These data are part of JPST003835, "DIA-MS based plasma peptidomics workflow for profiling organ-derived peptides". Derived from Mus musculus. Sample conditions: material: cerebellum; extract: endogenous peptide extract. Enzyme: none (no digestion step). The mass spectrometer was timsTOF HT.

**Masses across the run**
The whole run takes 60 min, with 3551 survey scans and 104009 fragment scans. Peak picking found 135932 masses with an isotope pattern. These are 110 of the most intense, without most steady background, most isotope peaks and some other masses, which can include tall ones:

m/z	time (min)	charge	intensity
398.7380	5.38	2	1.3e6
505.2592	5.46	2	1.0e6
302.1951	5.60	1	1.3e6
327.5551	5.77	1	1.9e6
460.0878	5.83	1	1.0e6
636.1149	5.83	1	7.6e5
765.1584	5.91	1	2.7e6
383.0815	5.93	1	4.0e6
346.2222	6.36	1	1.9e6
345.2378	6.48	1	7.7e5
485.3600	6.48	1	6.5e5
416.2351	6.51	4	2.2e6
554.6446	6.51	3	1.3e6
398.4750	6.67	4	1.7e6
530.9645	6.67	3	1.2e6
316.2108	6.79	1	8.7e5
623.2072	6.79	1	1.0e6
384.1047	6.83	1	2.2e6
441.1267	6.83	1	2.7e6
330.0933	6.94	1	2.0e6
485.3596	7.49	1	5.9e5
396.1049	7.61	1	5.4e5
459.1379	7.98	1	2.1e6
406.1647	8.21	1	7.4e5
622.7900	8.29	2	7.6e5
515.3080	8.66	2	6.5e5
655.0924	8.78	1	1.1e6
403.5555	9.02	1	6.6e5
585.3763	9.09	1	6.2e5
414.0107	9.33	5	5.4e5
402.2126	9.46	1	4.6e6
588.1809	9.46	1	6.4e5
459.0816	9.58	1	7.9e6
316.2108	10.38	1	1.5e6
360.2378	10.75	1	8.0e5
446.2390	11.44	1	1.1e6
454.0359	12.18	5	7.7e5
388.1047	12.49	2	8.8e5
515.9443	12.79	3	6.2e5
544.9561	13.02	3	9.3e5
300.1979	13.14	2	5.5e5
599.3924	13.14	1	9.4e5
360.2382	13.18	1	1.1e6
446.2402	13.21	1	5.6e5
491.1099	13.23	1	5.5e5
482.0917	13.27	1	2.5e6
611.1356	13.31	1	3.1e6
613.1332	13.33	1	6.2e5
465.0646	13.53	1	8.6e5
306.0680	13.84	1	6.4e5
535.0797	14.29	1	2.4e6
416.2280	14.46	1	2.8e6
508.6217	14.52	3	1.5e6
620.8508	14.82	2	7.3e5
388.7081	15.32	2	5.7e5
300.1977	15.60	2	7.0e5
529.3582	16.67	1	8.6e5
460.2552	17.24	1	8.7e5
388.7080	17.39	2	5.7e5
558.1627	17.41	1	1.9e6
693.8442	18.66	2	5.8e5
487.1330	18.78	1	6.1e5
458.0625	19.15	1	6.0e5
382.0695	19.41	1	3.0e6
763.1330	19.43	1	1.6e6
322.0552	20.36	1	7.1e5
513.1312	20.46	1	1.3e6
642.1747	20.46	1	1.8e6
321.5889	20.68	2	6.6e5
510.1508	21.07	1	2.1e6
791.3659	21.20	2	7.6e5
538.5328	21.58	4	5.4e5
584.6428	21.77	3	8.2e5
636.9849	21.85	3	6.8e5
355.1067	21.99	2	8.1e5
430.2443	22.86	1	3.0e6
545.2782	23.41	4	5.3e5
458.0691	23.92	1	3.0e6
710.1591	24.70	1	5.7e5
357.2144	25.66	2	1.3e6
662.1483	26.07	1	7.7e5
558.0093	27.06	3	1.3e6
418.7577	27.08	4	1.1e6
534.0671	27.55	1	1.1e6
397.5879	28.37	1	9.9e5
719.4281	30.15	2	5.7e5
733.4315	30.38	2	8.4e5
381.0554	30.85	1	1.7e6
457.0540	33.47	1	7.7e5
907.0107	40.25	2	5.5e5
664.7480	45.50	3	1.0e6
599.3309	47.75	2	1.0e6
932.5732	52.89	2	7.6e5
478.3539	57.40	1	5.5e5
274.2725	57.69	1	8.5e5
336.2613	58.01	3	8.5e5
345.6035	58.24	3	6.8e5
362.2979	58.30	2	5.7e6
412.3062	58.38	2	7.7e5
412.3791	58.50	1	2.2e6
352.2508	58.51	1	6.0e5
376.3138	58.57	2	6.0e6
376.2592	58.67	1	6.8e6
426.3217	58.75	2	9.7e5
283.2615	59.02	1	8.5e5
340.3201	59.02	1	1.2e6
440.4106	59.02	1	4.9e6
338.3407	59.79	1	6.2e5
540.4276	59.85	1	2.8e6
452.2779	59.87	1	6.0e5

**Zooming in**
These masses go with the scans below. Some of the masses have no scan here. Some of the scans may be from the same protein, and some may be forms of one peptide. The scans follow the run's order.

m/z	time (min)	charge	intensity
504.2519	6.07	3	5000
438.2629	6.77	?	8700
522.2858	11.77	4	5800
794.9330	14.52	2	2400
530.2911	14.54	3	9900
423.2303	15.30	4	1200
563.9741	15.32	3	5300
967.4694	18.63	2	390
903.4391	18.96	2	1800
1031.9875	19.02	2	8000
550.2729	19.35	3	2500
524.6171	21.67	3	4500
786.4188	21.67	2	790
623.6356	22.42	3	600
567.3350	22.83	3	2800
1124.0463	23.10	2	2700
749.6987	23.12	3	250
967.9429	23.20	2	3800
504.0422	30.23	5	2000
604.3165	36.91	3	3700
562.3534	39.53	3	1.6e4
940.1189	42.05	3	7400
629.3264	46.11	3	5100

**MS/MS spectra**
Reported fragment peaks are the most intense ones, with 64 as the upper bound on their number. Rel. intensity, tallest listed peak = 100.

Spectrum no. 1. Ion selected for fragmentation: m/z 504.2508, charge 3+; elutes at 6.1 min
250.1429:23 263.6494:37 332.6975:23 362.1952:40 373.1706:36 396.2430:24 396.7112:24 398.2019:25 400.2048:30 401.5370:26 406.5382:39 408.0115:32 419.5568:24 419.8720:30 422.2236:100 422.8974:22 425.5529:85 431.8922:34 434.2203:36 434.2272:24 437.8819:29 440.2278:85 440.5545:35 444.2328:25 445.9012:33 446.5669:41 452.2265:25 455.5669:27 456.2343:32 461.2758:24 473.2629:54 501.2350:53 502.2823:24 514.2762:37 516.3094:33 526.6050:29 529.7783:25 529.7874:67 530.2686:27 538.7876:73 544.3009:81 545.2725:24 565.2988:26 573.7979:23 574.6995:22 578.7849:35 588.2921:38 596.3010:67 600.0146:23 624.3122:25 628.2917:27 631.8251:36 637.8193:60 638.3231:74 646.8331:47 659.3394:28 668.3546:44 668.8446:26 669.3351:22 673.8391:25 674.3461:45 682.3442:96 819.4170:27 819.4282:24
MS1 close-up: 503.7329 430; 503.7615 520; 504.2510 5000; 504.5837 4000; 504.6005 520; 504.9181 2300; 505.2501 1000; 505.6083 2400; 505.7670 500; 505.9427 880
Sequence: RMGKAFQKEDTAE
How sure: 99%
Protein: Pro-MCH (Pmch, P56942)
Fragment assignments: 263.6494 is b5-H2O++, 373.1706 is int. KED, 456.2343 is b4-NH3, 473.2629 is b4, 516.3094 is a5, 529.7783 is b9-H2O++, 530.2686 is b9-NH3++, 538.7876 is b9++, 544.3009 is b5, 596.3010 is b10++, 637.8193 is b11-H2O++, 638.3231 is b11-H2O++ isotope, 646.8331 is b11++, 673.8391 is b12-NH3++, 674.3461 is b6-NH3, 682.3442 is b12++, 819.4282 is b7

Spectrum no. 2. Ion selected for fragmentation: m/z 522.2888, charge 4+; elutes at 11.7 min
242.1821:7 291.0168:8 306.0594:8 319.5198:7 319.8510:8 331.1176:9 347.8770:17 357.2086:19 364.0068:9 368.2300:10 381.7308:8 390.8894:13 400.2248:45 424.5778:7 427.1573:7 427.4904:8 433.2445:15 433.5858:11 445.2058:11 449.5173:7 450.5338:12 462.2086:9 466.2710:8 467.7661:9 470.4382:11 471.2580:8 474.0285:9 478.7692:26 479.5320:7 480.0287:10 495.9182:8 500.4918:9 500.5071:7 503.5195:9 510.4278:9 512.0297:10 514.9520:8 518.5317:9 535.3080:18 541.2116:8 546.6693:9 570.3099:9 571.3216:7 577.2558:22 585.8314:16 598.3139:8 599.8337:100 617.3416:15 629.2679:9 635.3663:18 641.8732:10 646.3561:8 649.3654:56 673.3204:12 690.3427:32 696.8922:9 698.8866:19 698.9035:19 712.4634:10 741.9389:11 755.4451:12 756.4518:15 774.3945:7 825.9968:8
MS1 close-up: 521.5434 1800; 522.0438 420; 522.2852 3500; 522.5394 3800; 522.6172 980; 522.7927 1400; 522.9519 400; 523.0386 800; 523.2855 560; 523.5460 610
Sequence: RAQLRHHGLEVVIKNDSN
How sure: 90%
Protein: Upstream stimulatory factor 1 (Usf1, Q61069)
Fragment assignments: 319.5198 is b8+++, 319.8510 is b8+++ isotope, 357.2086 is b9+++, 381.7308 is b6++, 400.2248 is b10+++, 433.2445 is b11+++, 445.2058 is int. KNDS, 466.2710 is b12+++, 471.2580 is int. IKND, 478.7692 is b8++, 535.3080 is b9++, 546.6693 is b14+++, 577.2558 is y5, 599.8337 is b10++, 649.3654 is b11++, 673.3204 is y6-NH3, 690.3427 is y6, 698.9035 is b12++, 755.4451 is b13++

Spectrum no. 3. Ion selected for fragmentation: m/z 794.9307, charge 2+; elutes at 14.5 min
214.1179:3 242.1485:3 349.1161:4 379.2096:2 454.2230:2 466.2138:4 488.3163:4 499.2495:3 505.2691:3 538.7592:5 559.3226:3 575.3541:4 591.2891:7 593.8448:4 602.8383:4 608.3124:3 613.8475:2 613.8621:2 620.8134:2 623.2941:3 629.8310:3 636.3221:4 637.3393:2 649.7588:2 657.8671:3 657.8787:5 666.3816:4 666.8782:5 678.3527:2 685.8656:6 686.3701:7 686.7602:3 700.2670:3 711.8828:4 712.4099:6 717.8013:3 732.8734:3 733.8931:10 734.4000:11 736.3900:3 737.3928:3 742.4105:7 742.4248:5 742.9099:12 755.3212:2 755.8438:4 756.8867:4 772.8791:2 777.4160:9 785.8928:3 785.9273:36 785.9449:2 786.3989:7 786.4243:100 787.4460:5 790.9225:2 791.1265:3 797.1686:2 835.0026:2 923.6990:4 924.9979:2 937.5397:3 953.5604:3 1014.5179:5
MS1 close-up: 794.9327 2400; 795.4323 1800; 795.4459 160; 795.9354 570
Sequence: QEQLHQLHSRLIS
How sure: 99%
Protein: Dynactin subunit 1 (Dctn1, O08788)
Fragment assignments: 242.1485 is int. QL, 379.2096 is int. QLH, 488.3163 is y4, 499.2495 is b4, 575.3541 is y5, 593.8448 is y10-NH3++, 608.3124 is a5, 620.8134 is b10-NH3++, 636.3221 is b5, 657.8671 is y11-NH3++, 666.3816 is y11++, 666.8782 is y11++ isotope, 685.8656 is b11++, 686.3701 is b11++ isotope, 712.4099 is y6, 733.8931 is b12-NH3++, 734.4000 is b12-NH3++ isotope, 742.4105 is b12++, 742.9099 is b12++ isotope, 785.9273 is p-H2O++, 786.4243 is p-NH3++, 953.5604 is y8, 1014.5179 is b8

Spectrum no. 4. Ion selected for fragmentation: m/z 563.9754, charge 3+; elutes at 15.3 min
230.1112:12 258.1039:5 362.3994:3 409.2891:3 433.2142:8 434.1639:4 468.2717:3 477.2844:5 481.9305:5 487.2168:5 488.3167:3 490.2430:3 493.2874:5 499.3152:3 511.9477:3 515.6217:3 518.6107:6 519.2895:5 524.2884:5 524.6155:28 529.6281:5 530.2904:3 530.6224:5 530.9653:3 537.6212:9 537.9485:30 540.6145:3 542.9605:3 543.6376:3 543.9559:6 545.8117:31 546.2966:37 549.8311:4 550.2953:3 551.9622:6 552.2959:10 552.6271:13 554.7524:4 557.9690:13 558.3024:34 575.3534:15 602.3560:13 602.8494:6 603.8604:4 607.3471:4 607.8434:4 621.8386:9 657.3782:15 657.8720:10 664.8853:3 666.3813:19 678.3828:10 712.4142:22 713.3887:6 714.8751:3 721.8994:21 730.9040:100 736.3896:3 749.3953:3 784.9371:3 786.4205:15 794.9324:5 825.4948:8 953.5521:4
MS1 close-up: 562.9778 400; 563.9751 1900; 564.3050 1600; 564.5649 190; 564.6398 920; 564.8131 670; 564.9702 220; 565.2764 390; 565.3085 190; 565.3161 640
Compared with scan 3, this peptide measures about 101.06 Da heavier. Shared peaks include that scan's y4, y5, y6, y8 and y11++. Shifted by that mass, divided by the ion's charge: scan 3's b11++ to 736.3896 (b12++ here).
Sequence: TQEQLHQLHSRLIS
How sure: 99%
Protein: Dynactin subunit 1 (Dctn1, O08788)
Fragment assignments: 230.1112 is b2, 433.2142 is b7++, 468.2717 is y8-H2O++, 477.2844 is y8++, 487.2168 is b4, 488.3167 is y4, 530.2904 is y13+++, 530.6224 is y13+++ isotope, 545.8117 is y9++, 557.9690 is p-H2O+++, 558.3024 is p-NH3+++, 575.3534 is y5, 602.3560 is y10++, 657.3782 is y11-H2O++, 657.8720 is y11-NH3++, 666.3813 is y11++, 712.4142 is y6, 721.8994 is y12-H2O++, 730.9040 is y12++, 736.3896 is b12++, 786.4205 is y13-NH3++, 794.9324 is y13++, 825.4948 is y7, 953.5521 is y8

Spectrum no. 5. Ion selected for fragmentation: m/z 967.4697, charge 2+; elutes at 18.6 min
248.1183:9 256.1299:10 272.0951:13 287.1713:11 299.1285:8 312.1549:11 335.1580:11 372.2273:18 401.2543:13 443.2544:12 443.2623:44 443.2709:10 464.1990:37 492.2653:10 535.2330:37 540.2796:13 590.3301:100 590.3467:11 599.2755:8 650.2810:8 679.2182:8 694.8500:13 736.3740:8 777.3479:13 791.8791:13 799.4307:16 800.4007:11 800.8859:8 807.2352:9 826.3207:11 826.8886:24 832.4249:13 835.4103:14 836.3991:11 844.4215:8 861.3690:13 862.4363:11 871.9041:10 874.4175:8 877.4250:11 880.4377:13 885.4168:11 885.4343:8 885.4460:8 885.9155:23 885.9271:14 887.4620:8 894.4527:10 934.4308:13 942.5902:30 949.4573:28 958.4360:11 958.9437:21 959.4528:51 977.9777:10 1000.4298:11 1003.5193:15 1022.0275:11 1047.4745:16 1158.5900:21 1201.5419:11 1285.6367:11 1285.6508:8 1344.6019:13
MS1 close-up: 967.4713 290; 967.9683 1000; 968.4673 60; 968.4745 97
Sequence: KGSVAFPAENGVQNAESTQ
How sure: 99%
Protein: Pro-MCH (Pmch, P56942)
Fragment assignments: 256.1299 is b3-NH3, 335.1580 is y3, 372.2273 is b4, 443.2623 is b5, 464.1990 is y4, 535.2330 is y5, 590.3301 is b6, 777.3479 is y7, 791.8791 is b16-NH3++, 800.4007 is b16++, 835.4103 is b17-NH3++, 885.4343 is b18-H2O++, 885.9155 is b18-NH3++, 887.4620 is b9, 958.9437 is p-NH3++, 1047.4745 is y10, 1285.6508 is b13, 1344.6019 is y13

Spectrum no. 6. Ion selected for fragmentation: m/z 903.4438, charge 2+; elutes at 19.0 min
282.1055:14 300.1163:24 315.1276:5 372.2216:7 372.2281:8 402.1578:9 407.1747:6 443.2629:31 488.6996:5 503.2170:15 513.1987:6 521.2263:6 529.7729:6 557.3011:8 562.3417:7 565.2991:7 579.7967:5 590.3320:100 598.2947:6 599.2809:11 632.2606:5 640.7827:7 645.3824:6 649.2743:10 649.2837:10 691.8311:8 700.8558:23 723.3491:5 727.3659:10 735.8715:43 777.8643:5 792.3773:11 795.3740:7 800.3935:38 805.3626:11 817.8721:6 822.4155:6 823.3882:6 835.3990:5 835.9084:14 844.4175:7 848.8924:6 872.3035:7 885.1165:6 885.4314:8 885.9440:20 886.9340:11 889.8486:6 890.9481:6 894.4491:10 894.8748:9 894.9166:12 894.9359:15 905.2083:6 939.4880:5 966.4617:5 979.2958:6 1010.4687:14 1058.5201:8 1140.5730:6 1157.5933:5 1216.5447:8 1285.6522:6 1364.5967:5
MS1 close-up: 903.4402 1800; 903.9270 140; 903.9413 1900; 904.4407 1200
Compared with scan 5, the neutral mass is about 128.05 Da lighter. Recurring here: that scan's b4, b5, b6, b13 and b16++. Shifted by that mass: scan 5's y5 to 407.1747 (y4 here), y13 to 1216.5447 (y12 here).
Sequence: KGSVAFPAENGVQNAEST
How sure: 99%
Protein: Pro-MCH (Pmch, P56942)
Fragment assignments: 315.1276 is int. AEN, 372.2216 is b4, 407.1747 is y4, 443.2629 is b5, 503.2170 is y5-H2O, 521.2263 is y5, 529.7729 is b11++, 590.3320 is b6, 632.2606 is y6-NH3, 649.2743 is y6, 691.8311 is b14-NH3++, 727.3659 is b15-NH3++, 735.8715 is b15++, 800.3935 is b16++, 805.3626 is y8, 835.3990 is b17-NH3++, 894.4491 is p-H2O++, 894.9166 is p-NH3++, 1058.5201 is b11, 1140.5730 is b12-NH3, 1157.5933 is b12, 1216.5447 is y12, 1285.6522 is b13

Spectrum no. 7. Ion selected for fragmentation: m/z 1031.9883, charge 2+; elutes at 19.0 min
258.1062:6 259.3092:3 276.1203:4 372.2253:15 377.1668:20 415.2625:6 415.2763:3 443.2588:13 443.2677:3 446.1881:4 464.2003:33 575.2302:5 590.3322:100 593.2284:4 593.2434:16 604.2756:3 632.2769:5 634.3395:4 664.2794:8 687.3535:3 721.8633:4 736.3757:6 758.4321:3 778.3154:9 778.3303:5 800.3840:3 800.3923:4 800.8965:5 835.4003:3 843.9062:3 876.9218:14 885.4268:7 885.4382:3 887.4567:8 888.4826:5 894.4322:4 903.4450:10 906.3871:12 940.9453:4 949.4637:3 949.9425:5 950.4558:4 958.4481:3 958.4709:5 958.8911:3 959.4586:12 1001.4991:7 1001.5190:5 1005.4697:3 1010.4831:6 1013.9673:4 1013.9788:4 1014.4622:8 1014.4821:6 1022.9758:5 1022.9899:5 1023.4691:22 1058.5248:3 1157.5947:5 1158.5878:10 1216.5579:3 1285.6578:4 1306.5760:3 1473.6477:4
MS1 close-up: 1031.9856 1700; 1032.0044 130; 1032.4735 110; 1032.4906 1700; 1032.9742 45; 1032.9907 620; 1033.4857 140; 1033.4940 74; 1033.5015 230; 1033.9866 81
Against scan 5, the neutral mass is about 129.04 Da heavier. Shared peaks include that scan's b4, b5, b6, b9, b13 and b16++. Moved by the same mass: scan 5's y3 to 464.2003 (y4 here), y4 to 593.2434 (y5 here), y5 to 664.2794 (y6 here), y7 to 906.3871 (y8 here), y13 to 1473.6477 (y14 here).
Sequence: KGSVAFPAENGVQNAESTQE
How sure: 99%
Protein: Pro-MCH (Pmch, P56942)
Fragment assignments: 258.1062 is y2-H2O, 276.1203 is y2, 372.2253 is b4, 377.1668 is y3, 443.2588 is b5, 446.1881 is y4-H2O, 464.2003 is y4, 575.2302 is y5-H2O, 590.3322 is b6, 593.2434 is y5, 664.2794 is y6, 758.4321 is b8, 778.3154 is y7, 800.3923 is b16++, 800.8965 is b16++ isotope, 835.4003 is b17-NH3++, 843.9062 is b17++, 885.4268 is b18-H2O++, 887.4567 is b9, 894.4322 is b18++, 906.3871 is y8, 949.4637 is b19-H2O++, 949.9425 is b19-NH3++, 958.4709 is b19++, 1001.4991 is b10, 1022.9758 is p-H2O++, 1023.4691 is p-NH3++, 1058.5248 is b11, 1157.5947 is b12, 1285.6578 is b13, 1473.6477 is y14

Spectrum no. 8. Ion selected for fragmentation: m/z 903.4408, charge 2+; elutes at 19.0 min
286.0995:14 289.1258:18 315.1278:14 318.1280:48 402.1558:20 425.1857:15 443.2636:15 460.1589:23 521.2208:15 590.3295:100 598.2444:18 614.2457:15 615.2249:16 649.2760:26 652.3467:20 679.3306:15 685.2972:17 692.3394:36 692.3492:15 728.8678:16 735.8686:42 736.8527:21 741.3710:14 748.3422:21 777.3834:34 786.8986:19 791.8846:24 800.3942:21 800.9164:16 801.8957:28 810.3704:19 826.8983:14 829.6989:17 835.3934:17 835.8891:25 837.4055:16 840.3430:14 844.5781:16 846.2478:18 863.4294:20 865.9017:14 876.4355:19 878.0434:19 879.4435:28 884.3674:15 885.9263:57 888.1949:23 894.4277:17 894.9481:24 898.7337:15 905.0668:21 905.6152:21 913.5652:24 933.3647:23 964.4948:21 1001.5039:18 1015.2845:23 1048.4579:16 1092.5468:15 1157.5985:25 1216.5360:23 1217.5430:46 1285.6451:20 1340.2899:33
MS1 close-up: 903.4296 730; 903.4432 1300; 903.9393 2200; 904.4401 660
Same precursor as scan 6 and at about the same time. The peaks in common include that scan's b6, b12, b13, b15++, b16++, y5, y6 and y12.
Sequence: KGSVAFPAENGVQNAEST
How sure: 99%
Protein: Pro-MCH (Pmch, P56942)
Fragment assignments: 315.1278 is int. AEN, 318.1280 is y3-H2O, 443.2636 is b5, 521.2208 is y5, 590.3295 is b6, 649.2760 is y6, 735.8686 is b15++, 748.3422 is y7, 791.8846 is b16-NH3++, 800.3942 is b16++, 835.3934 is b17-NH3++, 835.8891 is b17-NH3++ isotope, 894.4277 is p-H2O++, 1001.5039 is b10, 1048.4579 is y10, 1157.5985 is b12, 1216.5360 is y12, 1285.6451 is b13

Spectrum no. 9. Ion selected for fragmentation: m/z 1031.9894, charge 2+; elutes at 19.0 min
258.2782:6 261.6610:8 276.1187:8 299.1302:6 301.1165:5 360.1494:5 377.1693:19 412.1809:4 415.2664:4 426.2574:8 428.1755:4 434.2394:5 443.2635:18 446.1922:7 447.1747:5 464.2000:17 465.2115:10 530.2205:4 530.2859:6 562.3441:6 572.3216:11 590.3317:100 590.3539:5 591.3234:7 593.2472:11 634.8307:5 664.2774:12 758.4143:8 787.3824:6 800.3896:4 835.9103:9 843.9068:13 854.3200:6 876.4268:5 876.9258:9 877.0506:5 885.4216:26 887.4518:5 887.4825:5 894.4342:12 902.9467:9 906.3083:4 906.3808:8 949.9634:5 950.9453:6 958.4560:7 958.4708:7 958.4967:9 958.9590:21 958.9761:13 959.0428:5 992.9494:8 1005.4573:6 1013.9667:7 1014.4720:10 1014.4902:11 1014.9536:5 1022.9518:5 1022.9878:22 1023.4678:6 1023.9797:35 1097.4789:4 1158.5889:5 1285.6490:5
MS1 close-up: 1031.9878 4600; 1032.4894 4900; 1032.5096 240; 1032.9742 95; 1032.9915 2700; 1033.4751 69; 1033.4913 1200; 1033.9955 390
The same precursor as scan 7 and at about the same time. The peaks in common include scan 7's b18++, b19++, y2, y3, y4, y5, y6 and y8.
Sequence: KGSVAFPAENGVQNAESTQE
How sure: 99%
Protein: Pro-MCH (Pmch, P56942)
Fragment assignments: 276.1187 is y2, 301.1165 is int. ENG, 377.1693 is y3, 412.1809 is int. PAEN, 415.2664 is a5, 443.2635 is b5, 446.1922 is y4-H2O, 447.1747 is y4-NH3, 464.2000 is y4, 572.3216 is b6-H2O, 590.3317 is b6, 593.2472 is y5, 664.2774 is y6, 758.4143 is b8, 800.3896 is b16++, 843.9068 is b17++, 885.4216 is b18-H2O++, 887.4518 is b9, 894.4342 is b18++, 906.3808 is y8, 949.9634 is b19-NH3++, 958.4560 is b19++, 1005.4573 is y9, 1022.9878 is p-H2O++, 1023.4678 is p-NH3++, 1285.6490 is b13

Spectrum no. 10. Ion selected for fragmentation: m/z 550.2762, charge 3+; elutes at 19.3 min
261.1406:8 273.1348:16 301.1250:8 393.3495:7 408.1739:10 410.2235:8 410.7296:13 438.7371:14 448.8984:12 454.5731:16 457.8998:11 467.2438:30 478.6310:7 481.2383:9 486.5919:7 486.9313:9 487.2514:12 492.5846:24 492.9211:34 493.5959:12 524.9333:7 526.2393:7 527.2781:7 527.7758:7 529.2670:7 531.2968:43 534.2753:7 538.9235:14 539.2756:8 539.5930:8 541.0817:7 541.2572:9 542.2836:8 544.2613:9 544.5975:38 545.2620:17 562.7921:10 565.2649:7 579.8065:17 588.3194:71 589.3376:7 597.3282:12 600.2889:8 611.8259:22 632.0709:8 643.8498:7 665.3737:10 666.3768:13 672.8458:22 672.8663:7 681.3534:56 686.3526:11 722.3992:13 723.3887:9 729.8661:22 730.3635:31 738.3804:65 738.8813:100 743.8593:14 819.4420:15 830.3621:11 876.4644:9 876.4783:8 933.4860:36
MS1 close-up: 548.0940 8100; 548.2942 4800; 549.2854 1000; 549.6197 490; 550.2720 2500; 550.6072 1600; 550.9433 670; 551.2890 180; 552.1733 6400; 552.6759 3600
Sequence: [Acetyl]-MNWNKGGPGTKRGFG
How sure: 99%
Protein: ATP-dependent RNA helicase DDX42 (Ddx42, Q810A7)
Fragment assignments: 410.2235 is y8++, 438.7371 is y9++, 454.5731 is y13+++, 467.2438 is y10++, 492.5846 is y14+++, 492.9211 is y14+++ isotope, 531.2968 is y11++, 544.2613 is p-H2O+++, 544.5975 is p-NH3+++, 579.8065 is y12-NH3++, 588.3194 is y12++, 665.3737 is y6, 672.8458 is y13-NH3++, 681.3534 is y13++, 722.3992 is y7, 729.8661 is y14-NH3++, 730.3635 is y14-NH3++ isotope, 738.3804 is y14++, 738.8813 is y14++ isotope, 819.4420 is y8, 830.3621 is b7, 876.4644 is y9, 933.4860 is y10

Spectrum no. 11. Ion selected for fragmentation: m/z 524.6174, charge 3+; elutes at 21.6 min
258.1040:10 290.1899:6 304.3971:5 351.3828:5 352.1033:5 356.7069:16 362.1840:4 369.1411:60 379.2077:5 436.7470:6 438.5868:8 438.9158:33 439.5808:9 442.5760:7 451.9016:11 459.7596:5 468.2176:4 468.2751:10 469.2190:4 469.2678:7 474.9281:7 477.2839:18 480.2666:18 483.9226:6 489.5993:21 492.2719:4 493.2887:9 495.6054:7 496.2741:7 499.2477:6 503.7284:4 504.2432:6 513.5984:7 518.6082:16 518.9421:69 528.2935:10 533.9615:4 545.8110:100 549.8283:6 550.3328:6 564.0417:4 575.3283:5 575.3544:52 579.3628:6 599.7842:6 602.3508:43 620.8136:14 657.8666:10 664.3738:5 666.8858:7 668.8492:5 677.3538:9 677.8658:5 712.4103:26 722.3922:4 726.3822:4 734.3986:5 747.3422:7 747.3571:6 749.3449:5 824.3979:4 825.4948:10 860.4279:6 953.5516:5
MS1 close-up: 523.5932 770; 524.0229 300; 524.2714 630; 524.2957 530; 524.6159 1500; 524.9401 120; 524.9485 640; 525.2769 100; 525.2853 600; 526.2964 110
Compared with scan 3, the neutral mass is about 17.02 Da lighter. The peaks in common include that scan's y5, y6 and y8. Shifted by that mass, divided by the ion's charge: scan 3's b11++ to 677.3538.
Sequence: [Gln->pyro-Glu]-QEQLHQLHSRLIS
How sure: 99%
Protein: Dynactin subunit 1 (Dctn1, O08788)
Fragment assignments: 356.7069 is y6++, 369.1411 is b3, 379.2077 is int. QLH, 468.2751 is y8-H2O++, 477.2839 is y8++, 499.2477 is b8++, 518.6082 is p-H2O+++, 518.9421 is p-NH3+++, 545.8110 is y9++, 575.3544 is y5, 602.3508 is y10++, 620.8136 is b10++, 657.8666 is y11-NH3++, 668.8492 is b11-NH3++, 677.3538 is b11++, 712.4103 is y6, 722.3922 is y12-NH3++, 747.3422 is b6, 825.4948 is y7, 860.4279 is b7, 953.5516 is y8

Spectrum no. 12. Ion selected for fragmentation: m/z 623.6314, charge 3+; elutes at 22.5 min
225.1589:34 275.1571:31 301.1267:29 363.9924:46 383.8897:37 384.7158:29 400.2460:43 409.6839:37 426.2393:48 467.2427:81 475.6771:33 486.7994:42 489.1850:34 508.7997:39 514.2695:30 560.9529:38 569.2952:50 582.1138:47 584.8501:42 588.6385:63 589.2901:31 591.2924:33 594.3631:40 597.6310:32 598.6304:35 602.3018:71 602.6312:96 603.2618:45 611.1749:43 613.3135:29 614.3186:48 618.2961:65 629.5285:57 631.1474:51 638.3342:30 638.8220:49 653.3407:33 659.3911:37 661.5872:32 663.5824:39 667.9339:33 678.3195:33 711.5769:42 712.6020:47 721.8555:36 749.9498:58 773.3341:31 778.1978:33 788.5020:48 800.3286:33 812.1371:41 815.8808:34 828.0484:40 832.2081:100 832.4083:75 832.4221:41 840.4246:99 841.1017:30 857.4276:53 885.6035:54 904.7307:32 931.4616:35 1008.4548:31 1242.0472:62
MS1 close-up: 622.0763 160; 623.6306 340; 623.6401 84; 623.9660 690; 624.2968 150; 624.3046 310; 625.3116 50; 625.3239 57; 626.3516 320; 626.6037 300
Sequence: [Acetyl]-M[Oxidation]NWNKGGPGTKRGFGFG
How sure: 90%
Protein: ATP-dependent RNA helicase DDX42 (Ddx42, Q810A7)
Fragment assignments: 384.7158 is y7++, 569.2952 is y12++, 602.3018 is p-CH4SO+++, 602.6312 is p-CH4SO+++ isotope, 721.8555 is b13++, 840.4246 is y16++

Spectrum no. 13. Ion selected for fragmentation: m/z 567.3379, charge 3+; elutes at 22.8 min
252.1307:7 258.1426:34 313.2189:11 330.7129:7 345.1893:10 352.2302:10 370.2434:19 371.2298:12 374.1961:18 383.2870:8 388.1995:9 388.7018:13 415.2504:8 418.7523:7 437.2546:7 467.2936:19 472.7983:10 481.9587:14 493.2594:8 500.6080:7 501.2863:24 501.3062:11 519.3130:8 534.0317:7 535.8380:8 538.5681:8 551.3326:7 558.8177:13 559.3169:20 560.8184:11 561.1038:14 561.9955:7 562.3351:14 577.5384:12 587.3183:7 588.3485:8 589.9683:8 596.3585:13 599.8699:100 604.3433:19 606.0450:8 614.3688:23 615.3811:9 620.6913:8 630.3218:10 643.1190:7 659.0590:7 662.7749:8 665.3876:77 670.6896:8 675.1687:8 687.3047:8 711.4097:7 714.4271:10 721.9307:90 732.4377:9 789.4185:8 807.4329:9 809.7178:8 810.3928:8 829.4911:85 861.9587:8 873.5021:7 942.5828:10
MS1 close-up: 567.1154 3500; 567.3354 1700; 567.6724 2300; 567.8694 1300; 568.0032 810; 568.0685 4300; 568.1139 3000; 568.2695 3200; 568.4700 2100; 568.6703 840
Sequence: SGILMGAKLPKQTSLR
How sure: 99%
Protein: Trafficking kinesin-binding protein 1 (Trak1, Q6PD31)
Fragment assignments: 258.1426 is b3, 370.2434 is int. GAKL, 371.2298 is b4, 388.1995 is int. MGAK, 415.2504 is y7++, 535.8380 is y9++, 587.3183 is y5-NH3, 599.8699 is y11++, 604.3433 is y5, 665.3876 is y12++, 714.4271 is y6-H2O, 721.9307 is y13++, 732.4377 is y6, 829.4911 is y7, 942.5828 is y8

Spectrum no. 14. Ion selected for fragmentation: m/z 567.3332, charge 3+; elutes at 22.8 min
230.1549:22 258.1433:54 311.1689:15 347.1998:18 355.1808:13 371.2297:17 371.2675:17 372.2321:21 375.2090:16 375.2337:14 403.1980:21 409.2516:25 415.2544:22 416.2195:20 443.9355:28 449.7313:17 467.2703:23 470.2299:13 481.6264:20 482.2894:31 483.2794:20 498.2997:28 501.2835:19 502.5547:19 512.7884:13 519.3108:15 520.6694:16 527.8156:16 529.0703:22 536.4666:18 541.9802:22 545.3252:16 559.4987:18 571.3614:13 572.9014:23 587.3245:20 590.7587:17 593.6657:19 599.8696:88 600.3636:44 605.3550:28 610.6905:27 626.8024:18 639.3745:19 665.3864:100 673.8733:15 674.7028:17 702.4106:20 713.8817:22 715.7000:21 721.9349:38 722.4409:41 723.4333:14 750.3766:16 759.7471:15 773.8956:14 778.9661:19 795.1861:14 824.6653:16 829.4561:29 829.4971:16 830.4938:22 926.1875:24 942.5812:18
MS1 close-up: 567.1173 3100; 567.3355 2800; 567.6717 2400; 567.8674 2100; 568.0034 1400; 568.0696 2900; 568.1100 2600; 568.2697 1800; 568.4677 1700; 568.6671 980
The same precursor as scan 13 and at about the same time. Shared peaks include scan 13's b3, b4, y7, y7++, y8, y11++, y12++ and y13++.
Sequence: SGILMGAKLPKQTSLR
How sure: 90%
Protein: Trafficking kinesin-binding protein 1 (Trak1, Q6PD31)
Fragment assignments: 230.1549 is a3, 258.1433 is b3, 371.2297 is b4, 375.2337 is y3, 415.2544 is y7++, 481.6264 is y13+++, 571.3614 is y10++, 587.3245 is y5-NH3, 599.8696 is y11++, 665.3864 is y12++, 721.9349 is y13++, 722.4409 is y13++ isotope, 829.4971 is y7, 942.5812 is y8

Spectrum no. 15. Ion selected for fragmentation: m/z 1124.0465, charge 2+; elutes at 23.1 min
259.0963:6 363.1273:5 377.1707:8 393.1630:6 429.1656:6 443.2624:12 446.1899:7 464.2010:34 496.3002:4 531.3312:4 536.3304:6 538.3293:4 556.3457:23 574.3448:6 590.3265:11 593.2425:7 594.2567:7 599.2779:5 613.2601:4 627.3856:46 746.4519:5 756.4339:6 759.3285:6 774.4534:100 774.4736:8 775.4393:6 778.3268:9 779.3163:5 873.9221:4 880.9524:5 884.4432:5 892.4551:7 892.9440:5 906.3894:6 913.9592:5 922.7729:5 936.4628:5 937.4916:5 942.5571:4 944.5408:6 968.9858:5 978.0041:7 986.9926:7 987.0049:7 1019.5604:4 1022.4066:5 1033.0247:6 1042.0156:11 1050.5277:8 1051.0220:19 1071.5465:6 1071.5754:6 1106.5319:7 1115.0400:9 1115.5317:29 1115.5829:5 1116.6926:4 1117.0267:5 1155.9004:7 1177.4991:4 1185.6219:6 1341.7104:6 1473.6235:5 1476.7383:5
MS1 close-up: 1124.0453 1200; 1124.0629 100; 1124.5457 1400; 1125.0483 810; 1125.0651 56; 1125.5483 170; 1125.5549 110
Compared with scan 9, the neutral mass is about 184.11 Da heavier. Shared peaks include that scan's y3, y4, y5 and y8. Shifted by that mass, divided by the ion's charge: that scan's b5 to 627.3856 (b7 here), b6 to 774.4534 (b8 here), b9 to 1071.5754 (b11 here), b16++ to 892.4551 (b18++ here), b19++ to 1050.5277 (b21++ here).
Sequence: ALKGSVAFPAENGVQNAESTQE
How sure: 99%
Protein: Pro-MCH (Pmch, P56942)
Fragment assignments: 259.0963 is y2-NH3, 377.1707 is y3, 446.1899 is y4-H2O, 464.2010 is y4, 538.3293 is b6-H2O, 556.3457 is b6, 593.2425 is y5, 627.3856 is b7, 756.4339 is b8-H2O, 774.4534 is b8, 778.3268 is y7, 892.4551 is b18++, 906.3894 is y8, 942.5571 is b10, 1042.0156 is b21-NH3++, 1050.5277 is b21++, 1051.0220 is b21++ isotope, 1071.5754 is b11, 1115.0400 is p-H2O++, 1115.5317 is p-NH3++, 1185.6219 is b12, 1341.7104 is b14, 1473.6235 is y14

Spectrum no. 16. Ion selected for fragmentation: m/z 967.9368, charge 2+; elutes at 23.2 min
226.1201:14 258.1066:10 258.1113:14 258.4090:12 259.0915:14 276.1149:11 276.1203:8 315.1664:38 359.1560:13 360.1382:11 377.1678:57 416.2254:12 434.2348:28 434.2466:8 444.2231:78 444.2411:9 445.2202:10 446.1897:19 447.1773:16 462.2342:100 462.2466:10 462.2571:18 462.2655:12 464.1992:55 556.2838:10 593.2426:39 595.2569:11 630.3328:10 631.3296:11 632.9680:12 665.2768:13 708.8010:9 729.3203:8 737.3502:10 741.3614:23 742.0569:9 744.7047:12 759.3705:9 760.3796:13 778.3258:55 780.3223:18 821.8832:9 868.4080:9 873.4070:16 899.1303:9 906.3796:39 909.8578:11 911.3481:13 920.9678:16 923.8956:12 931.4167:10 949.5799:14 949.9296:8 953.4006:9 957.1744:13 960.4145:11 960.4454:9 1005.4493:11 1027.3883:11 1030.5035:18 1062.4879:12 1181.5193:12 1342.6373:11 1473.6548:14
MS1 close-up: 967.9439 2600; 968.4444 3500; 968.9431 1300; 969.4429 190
Compared with scan 7, the neutral mass is about 128.10 Da lighter. Shared peaks include scan 7's y2, y3, y4, y5, y7, y8 and y14. Moved by the same mass: scan 7's b6 to 462.2342 (b5 here), b8 to 630.3328 (b7 here), b9 to 759.3705 (b8 here), b10 to 873.4070 (b9 here).
Sequence: GSVAFPAENGVQNAESTQE
How sure: 99%
Protein: Pro-MCH (Pmch, P56942)
Fragment assignments: 226.1201 is b3-H2O, 258.1066 is y2-H2O, 259.0915 is y2-NH3, 276.1203 is y2, 315.1664 is b4, 359.1560 is y3-H2O, 360.1382 is y3-NH3, 377.1678 is y3, 444.2231 is b5-H2O, 446.1897 is y4-H2O, 447.1773 is y4-NH3, 462.2342 is b5, 464.1992 is y4, 593.2426 is y5, 630.3328 is b7, 741.3614 is b8-H2O, 759.3705 is b8, 778.3258 is y7, 873.4070 is b9, 906.3796 is y8, 1005.4493 is y9, 1062.4879 is y10, 1342.6373 is b14, 1473.6548 is y14

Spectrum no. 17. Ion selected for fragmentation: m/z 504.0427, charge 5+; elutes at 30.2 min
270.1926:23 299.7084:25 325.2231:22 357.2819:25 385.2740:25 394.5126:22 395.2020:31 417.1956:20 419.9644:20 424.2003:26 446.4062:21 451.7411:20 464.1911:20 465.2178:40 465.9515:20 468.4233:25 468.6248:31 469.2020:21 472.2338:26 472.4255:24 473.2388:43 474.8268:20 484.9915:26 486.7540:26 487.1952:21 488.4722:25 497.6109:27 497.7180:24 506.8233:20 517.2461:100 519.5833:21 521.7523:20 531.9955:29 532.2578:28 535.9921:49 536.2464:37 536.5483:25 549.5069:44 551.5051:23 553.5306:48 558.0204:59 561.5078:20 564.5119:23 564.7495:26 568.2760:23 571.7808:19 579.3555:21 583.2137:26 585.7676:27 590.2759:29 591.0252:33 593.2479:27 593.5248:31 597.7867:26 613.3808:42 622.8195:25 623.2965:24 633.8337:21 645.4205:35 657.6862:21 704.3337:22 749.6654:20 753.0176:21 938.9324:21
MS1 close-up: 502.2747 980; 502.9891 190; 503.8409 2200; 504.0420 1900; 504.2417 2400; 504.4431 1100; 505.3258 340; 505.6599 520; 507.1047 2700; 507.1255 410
Sequence: no confident match

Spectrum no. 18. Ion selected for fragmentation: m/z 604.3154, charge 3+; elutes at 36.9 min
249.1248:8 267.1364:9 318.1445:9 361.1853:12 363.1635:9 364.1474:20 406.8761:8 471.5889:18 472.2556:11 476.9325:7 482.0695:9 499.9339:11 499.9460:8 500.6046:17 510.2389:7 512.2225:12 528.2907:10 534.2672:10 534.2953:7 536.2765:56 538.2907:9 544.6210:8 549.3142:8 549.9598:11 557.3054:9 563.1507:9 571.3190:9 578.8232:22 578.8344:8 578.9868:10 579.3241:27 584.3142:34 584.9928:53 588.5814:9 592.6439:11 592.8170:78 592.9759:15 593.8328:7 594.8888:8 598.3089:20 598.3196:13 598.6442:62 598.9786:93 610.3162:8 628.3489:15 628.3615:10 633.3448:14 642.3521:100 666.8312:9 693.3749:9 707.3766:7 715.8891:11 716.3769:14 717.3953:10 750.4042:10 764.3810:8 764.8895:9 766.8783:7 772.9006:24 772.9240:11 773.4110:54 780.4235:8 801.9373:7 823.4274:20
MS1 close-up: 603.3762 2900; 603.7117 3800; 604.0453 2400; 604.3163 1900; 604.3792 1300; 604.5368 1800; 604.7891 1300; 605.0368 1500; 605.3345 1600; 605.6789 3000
Sequence: KSIRNLEDDIVFNTF
How sure: 90%
Protein: Pro-MCH (Pmch, P56942)
Fragment assignments: 249.1248 is y2-H2O, 267.1364 is y2, 361.1853 is int. VFN, 363.1635 is y3-H2O, 364.1474 is y3-NH3, 510.2389 is y4-H2O, 536.2765 is b9++, 584.3142 is b10-NH3++, 592.8170 is b10++, 598.3089 is p-H2O+++, 598.6442 is p-NH3+++, 598.9786 is p-NH3+++ isotope, 633.3448 is b11-H2O++, 642.3521 is b11++, 707.3766 is b12-NH3++, 715.8891 is b12++, 764.3810 is b13-NH3++, 764.8895 is b13-NH3++ isotope, 772.9006 is b13++, 823.4274 is b14++

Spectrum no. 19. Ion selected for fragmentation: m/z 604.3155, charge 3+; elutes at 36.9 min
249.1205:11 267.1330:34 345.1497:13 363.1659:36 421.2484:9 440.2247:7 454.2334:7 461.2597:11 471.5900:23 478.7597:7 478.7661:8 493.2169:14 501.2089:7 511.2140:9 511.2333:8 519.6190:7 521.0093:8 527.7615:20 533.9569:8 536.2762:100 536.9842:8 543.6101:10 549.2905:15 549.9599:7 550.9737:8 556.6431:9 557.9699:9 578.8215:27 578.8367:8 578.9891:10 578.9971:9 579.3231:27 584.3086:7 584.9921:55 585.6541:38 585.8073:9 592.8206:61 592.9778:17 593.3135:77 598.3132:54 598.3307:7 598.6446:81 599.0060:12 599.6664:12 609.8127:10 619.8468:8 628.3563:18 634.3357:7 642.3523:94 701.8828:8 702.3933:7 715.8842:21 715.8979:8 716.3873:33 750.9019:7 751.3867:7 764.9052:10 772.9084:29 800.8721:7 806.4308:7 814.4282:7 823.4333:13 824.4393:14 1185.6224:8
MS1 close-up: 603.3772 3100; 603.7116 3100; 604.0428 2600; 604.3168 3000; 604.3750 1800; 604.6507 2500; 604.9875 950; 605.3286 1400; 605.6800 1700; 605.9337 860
The same precursor as scan 18 and at about the same time. Shared peaks include that scan's b9++, b10++, b11++, b12++, b13++, b14++ and y2.
Sequence: KSIRNLEDDIVFNTF
How sure: 99%
Protein: Pro-MCH (Pmch, P56942)
Fragment assignments: 249.1205 is y2-H2O, 267.1330 is y2, 363.1659 is y3-H2O, 421.2484 is b7++, 478.7597 is b8++, 511.2140 is y4-NH3, 527.7615 is b9-NH3++, 536.2762 is b9++, 584.3086 is b10-NH3++, 592.8206 is b10++, 598.3132 is p-H2O+++, 598.6446 is p-NH3+++, 642.3523 is b11++, 715.8842 is b12++, 716.3873 is b12++ isotope, 772.9084 is b13++, 814.4282 is b14-H2O++, 823.4333 is b14++

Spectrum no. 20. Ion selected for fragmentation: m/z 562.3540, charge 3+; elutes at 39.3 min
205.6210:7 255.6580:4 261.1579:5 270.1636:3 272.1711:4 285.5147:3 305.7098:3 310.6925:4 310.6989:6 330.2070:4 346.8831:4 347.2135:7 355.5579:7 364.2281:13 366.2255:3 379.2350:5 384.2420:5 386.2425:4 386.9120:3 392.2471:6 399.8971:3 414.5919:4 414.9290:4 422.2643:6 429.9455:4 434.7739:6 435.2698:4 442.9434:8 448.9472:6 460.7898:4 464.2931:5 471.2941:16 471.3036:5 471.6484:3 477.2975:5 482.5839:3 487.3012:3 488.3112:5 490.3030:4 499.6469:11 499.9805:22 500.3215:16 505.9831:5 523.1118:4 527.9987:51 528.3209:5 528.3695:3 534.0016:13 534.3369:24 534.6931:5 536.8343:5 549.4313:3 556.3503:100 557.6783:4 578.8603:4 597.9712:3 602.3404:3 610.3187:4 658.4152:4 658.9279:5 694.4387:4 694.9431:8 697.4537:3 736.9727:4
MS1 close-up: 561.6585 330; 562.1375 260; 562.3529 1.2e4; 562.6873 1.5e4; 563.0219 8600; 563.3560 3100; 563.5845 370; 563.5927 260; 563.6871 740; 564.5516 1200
Sequence: no peptide assigned

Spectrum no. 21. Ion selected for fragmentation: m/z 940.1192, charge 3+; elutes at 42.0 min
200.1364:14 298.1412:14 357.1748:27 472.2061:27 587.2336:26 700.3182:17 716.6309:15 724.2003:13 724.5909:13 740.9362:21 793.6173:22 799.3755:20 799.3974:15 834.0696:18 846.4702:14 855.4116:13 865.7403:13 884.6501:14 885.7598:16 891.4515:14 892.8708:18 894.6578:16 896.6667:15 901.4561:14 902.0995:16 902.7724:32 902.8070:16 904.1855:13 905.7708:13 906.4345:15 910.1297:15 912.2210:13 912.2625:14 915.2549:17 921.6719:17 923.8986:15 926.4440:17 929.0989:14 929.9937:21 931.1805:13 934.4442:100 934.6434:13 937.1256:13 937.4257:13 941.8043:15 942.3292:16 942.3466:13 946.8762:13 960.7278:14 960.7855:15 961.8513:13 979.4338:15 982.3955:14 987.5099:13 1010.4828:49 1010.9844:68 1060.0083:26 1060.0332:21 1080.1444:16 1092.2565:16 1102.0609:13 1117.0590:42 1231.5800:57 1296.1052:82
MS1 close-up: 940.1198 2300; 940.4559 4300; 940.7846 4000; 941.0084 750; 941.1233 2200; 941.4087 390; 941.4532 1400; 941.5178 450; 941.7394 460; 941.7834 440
Sequence: NLEDDIVFNTFRMGKAFQKEDTAE
How sure: 90%
Protein: Pro-MCH (Pmch, P56942)
Fragment assignments: 200.1364 is a2, 357.1748 is b3, 472.2061 is b4, 587.2336 is b5, 700.3182 is b6, 799.3755 is b7, 902.0995 is y23+++, 926.4440 is b16++, 934.4442 is p-NH3+++, 1010.4828 is y17++, 1010.9844 is y17++ isotope, 1060.0083 is y18++, 1231.5800 is y21++, 1296.1052 is y22++

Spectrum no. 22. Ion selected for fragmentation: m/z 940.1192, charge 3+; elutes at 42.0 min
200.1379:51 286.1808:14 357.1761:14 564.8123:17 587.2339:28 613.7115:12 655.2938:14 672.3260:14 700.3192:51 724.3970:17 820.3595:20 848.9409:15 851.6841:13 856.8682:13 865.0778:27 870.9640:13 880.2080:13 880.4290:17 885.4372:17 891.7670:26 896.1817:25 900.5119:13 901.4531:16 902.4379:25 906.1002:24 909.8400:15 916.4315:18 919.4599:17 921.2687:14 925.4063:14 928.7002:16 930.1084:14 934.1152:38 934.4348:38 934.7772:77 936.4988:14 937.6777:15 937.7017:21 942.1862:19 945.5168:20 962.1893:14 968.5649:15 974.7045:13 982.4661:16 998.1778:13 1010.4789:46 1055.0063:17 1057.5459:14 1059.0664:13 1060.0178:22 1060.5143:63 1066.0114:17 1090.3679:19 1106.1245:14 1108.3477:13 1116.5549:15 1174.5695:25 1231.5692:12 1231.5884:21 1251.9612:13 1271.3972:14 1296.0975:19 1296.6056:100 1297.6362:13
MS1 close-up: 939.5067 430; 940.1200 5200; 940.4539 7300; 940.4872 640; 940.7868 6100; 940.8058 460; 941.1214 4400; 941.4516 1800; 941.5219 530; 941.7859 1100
The same precursor as scan 21 and at about the same time. Shared peaks include that scan's b3, b5, b6, y17++, y18++, y21++ and y22++.
Sequence: NLEDDIVFNTFRMGKAFQKEDTAE
How sure: 90%
Protein: Pro-MCH (Pmch, P56942)
Fragment assignments: 200.1379 is a2, 357.1761 is b3, 587.2339 is b5, 700.3192 is b6, 820.3595 is y7, 934.1152 is p-H2O+++, 934.4348 is p-NH3+++, 934.7772 is p-NH3+++ isotope, 1010.4789 is y17++, 1055.0063 is b18-H2O++, 1060.0178 is y18++, 1060.5143 is b9, 1116.5549 is y19++, 1231.5884 is y21++, 1296.0975 is y22++

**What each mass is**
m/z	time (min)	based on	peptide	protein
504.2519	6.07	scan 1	RMGKAFQKEDTAE	Pmch
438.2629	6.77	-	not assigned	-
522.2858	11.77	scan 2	RAQLRHHGLEVVIKNDSN	Usf1
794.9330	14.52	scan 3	QEQLHQLHSRLIS	Dctn1
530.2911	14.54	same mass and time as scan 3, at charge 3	QEQLHQLHSRLIS	Dctn1
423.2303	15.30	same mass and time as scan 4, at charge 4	TQEQLHQLHSRLIS	Dctn1
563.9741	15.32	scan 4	TQEQLHQLHSRLIS	Dctn1
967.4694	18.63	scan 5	KGSVAFPAENGVQNAESTQ	Pmch
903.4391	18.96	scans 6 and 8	KGSVAFPAENGVQNAEST	Pmch
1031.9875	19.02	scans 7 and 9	KGSVAFPAENGVQNAESTQE	Pmch
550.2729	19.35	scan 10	[Acetyl]-MNWNKGGPGTKRGFG	Ddx42
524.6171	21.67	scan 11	[Gln->pyro-Glu]-QEQLHQLHSRLIS	Dctn1
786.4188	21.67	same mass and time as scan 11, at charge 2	[Gln->pyro-Glu]-QEQLHQLHSRLIS	Dctn1
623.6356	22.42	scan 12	[Acetyl]-M[Oxidation]NWNKGGPGTKRGFGFG	Ddx42
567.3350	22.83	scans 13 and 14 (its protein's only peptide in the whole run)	SGILMGAKLPKQTSLR	Trak1 (rests on one peptide)
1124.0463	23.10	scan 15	ALKGSVAFPAENGVQNAESTQE	Pmch
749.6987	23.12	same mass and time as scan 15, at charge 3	ALKGSVAFPAENGVQNAESTQE	Pmch
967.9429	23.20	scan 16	GSVAFPAENGVQNAESTQE	Pmch
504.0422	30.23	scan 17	not assigned	-
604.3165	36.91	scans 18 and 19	KSIRNLEDDIVFNTF	Pmch
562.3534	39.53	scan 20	not assigned	-
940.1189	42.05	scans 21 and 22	NLEDDIVFNTFRMGKAFQKEDTAE	Pmch
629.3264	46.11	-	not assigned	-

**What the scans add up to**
- Scans 1, 5, 6, 7, 8, 9, 15, 16, 18, 19, 21 and 22: 8 peptides of Pro-MCH (Pmch, P56942). These scans cover residues 28-55 and 107-128 of its 165 residues.
- Scans 3, 4 and 11: 2 peptides of Dynactin subunit 1 (Dctn1, O08788). These scans cover residues 1268-1281 of its 1281 residues.
- Scans 10 and 12: 2 peptides of ATP-dependent RNA helicase DDX42 (Ddx42, Q810A7). These scans cover residues 1-17 of its 929 residues.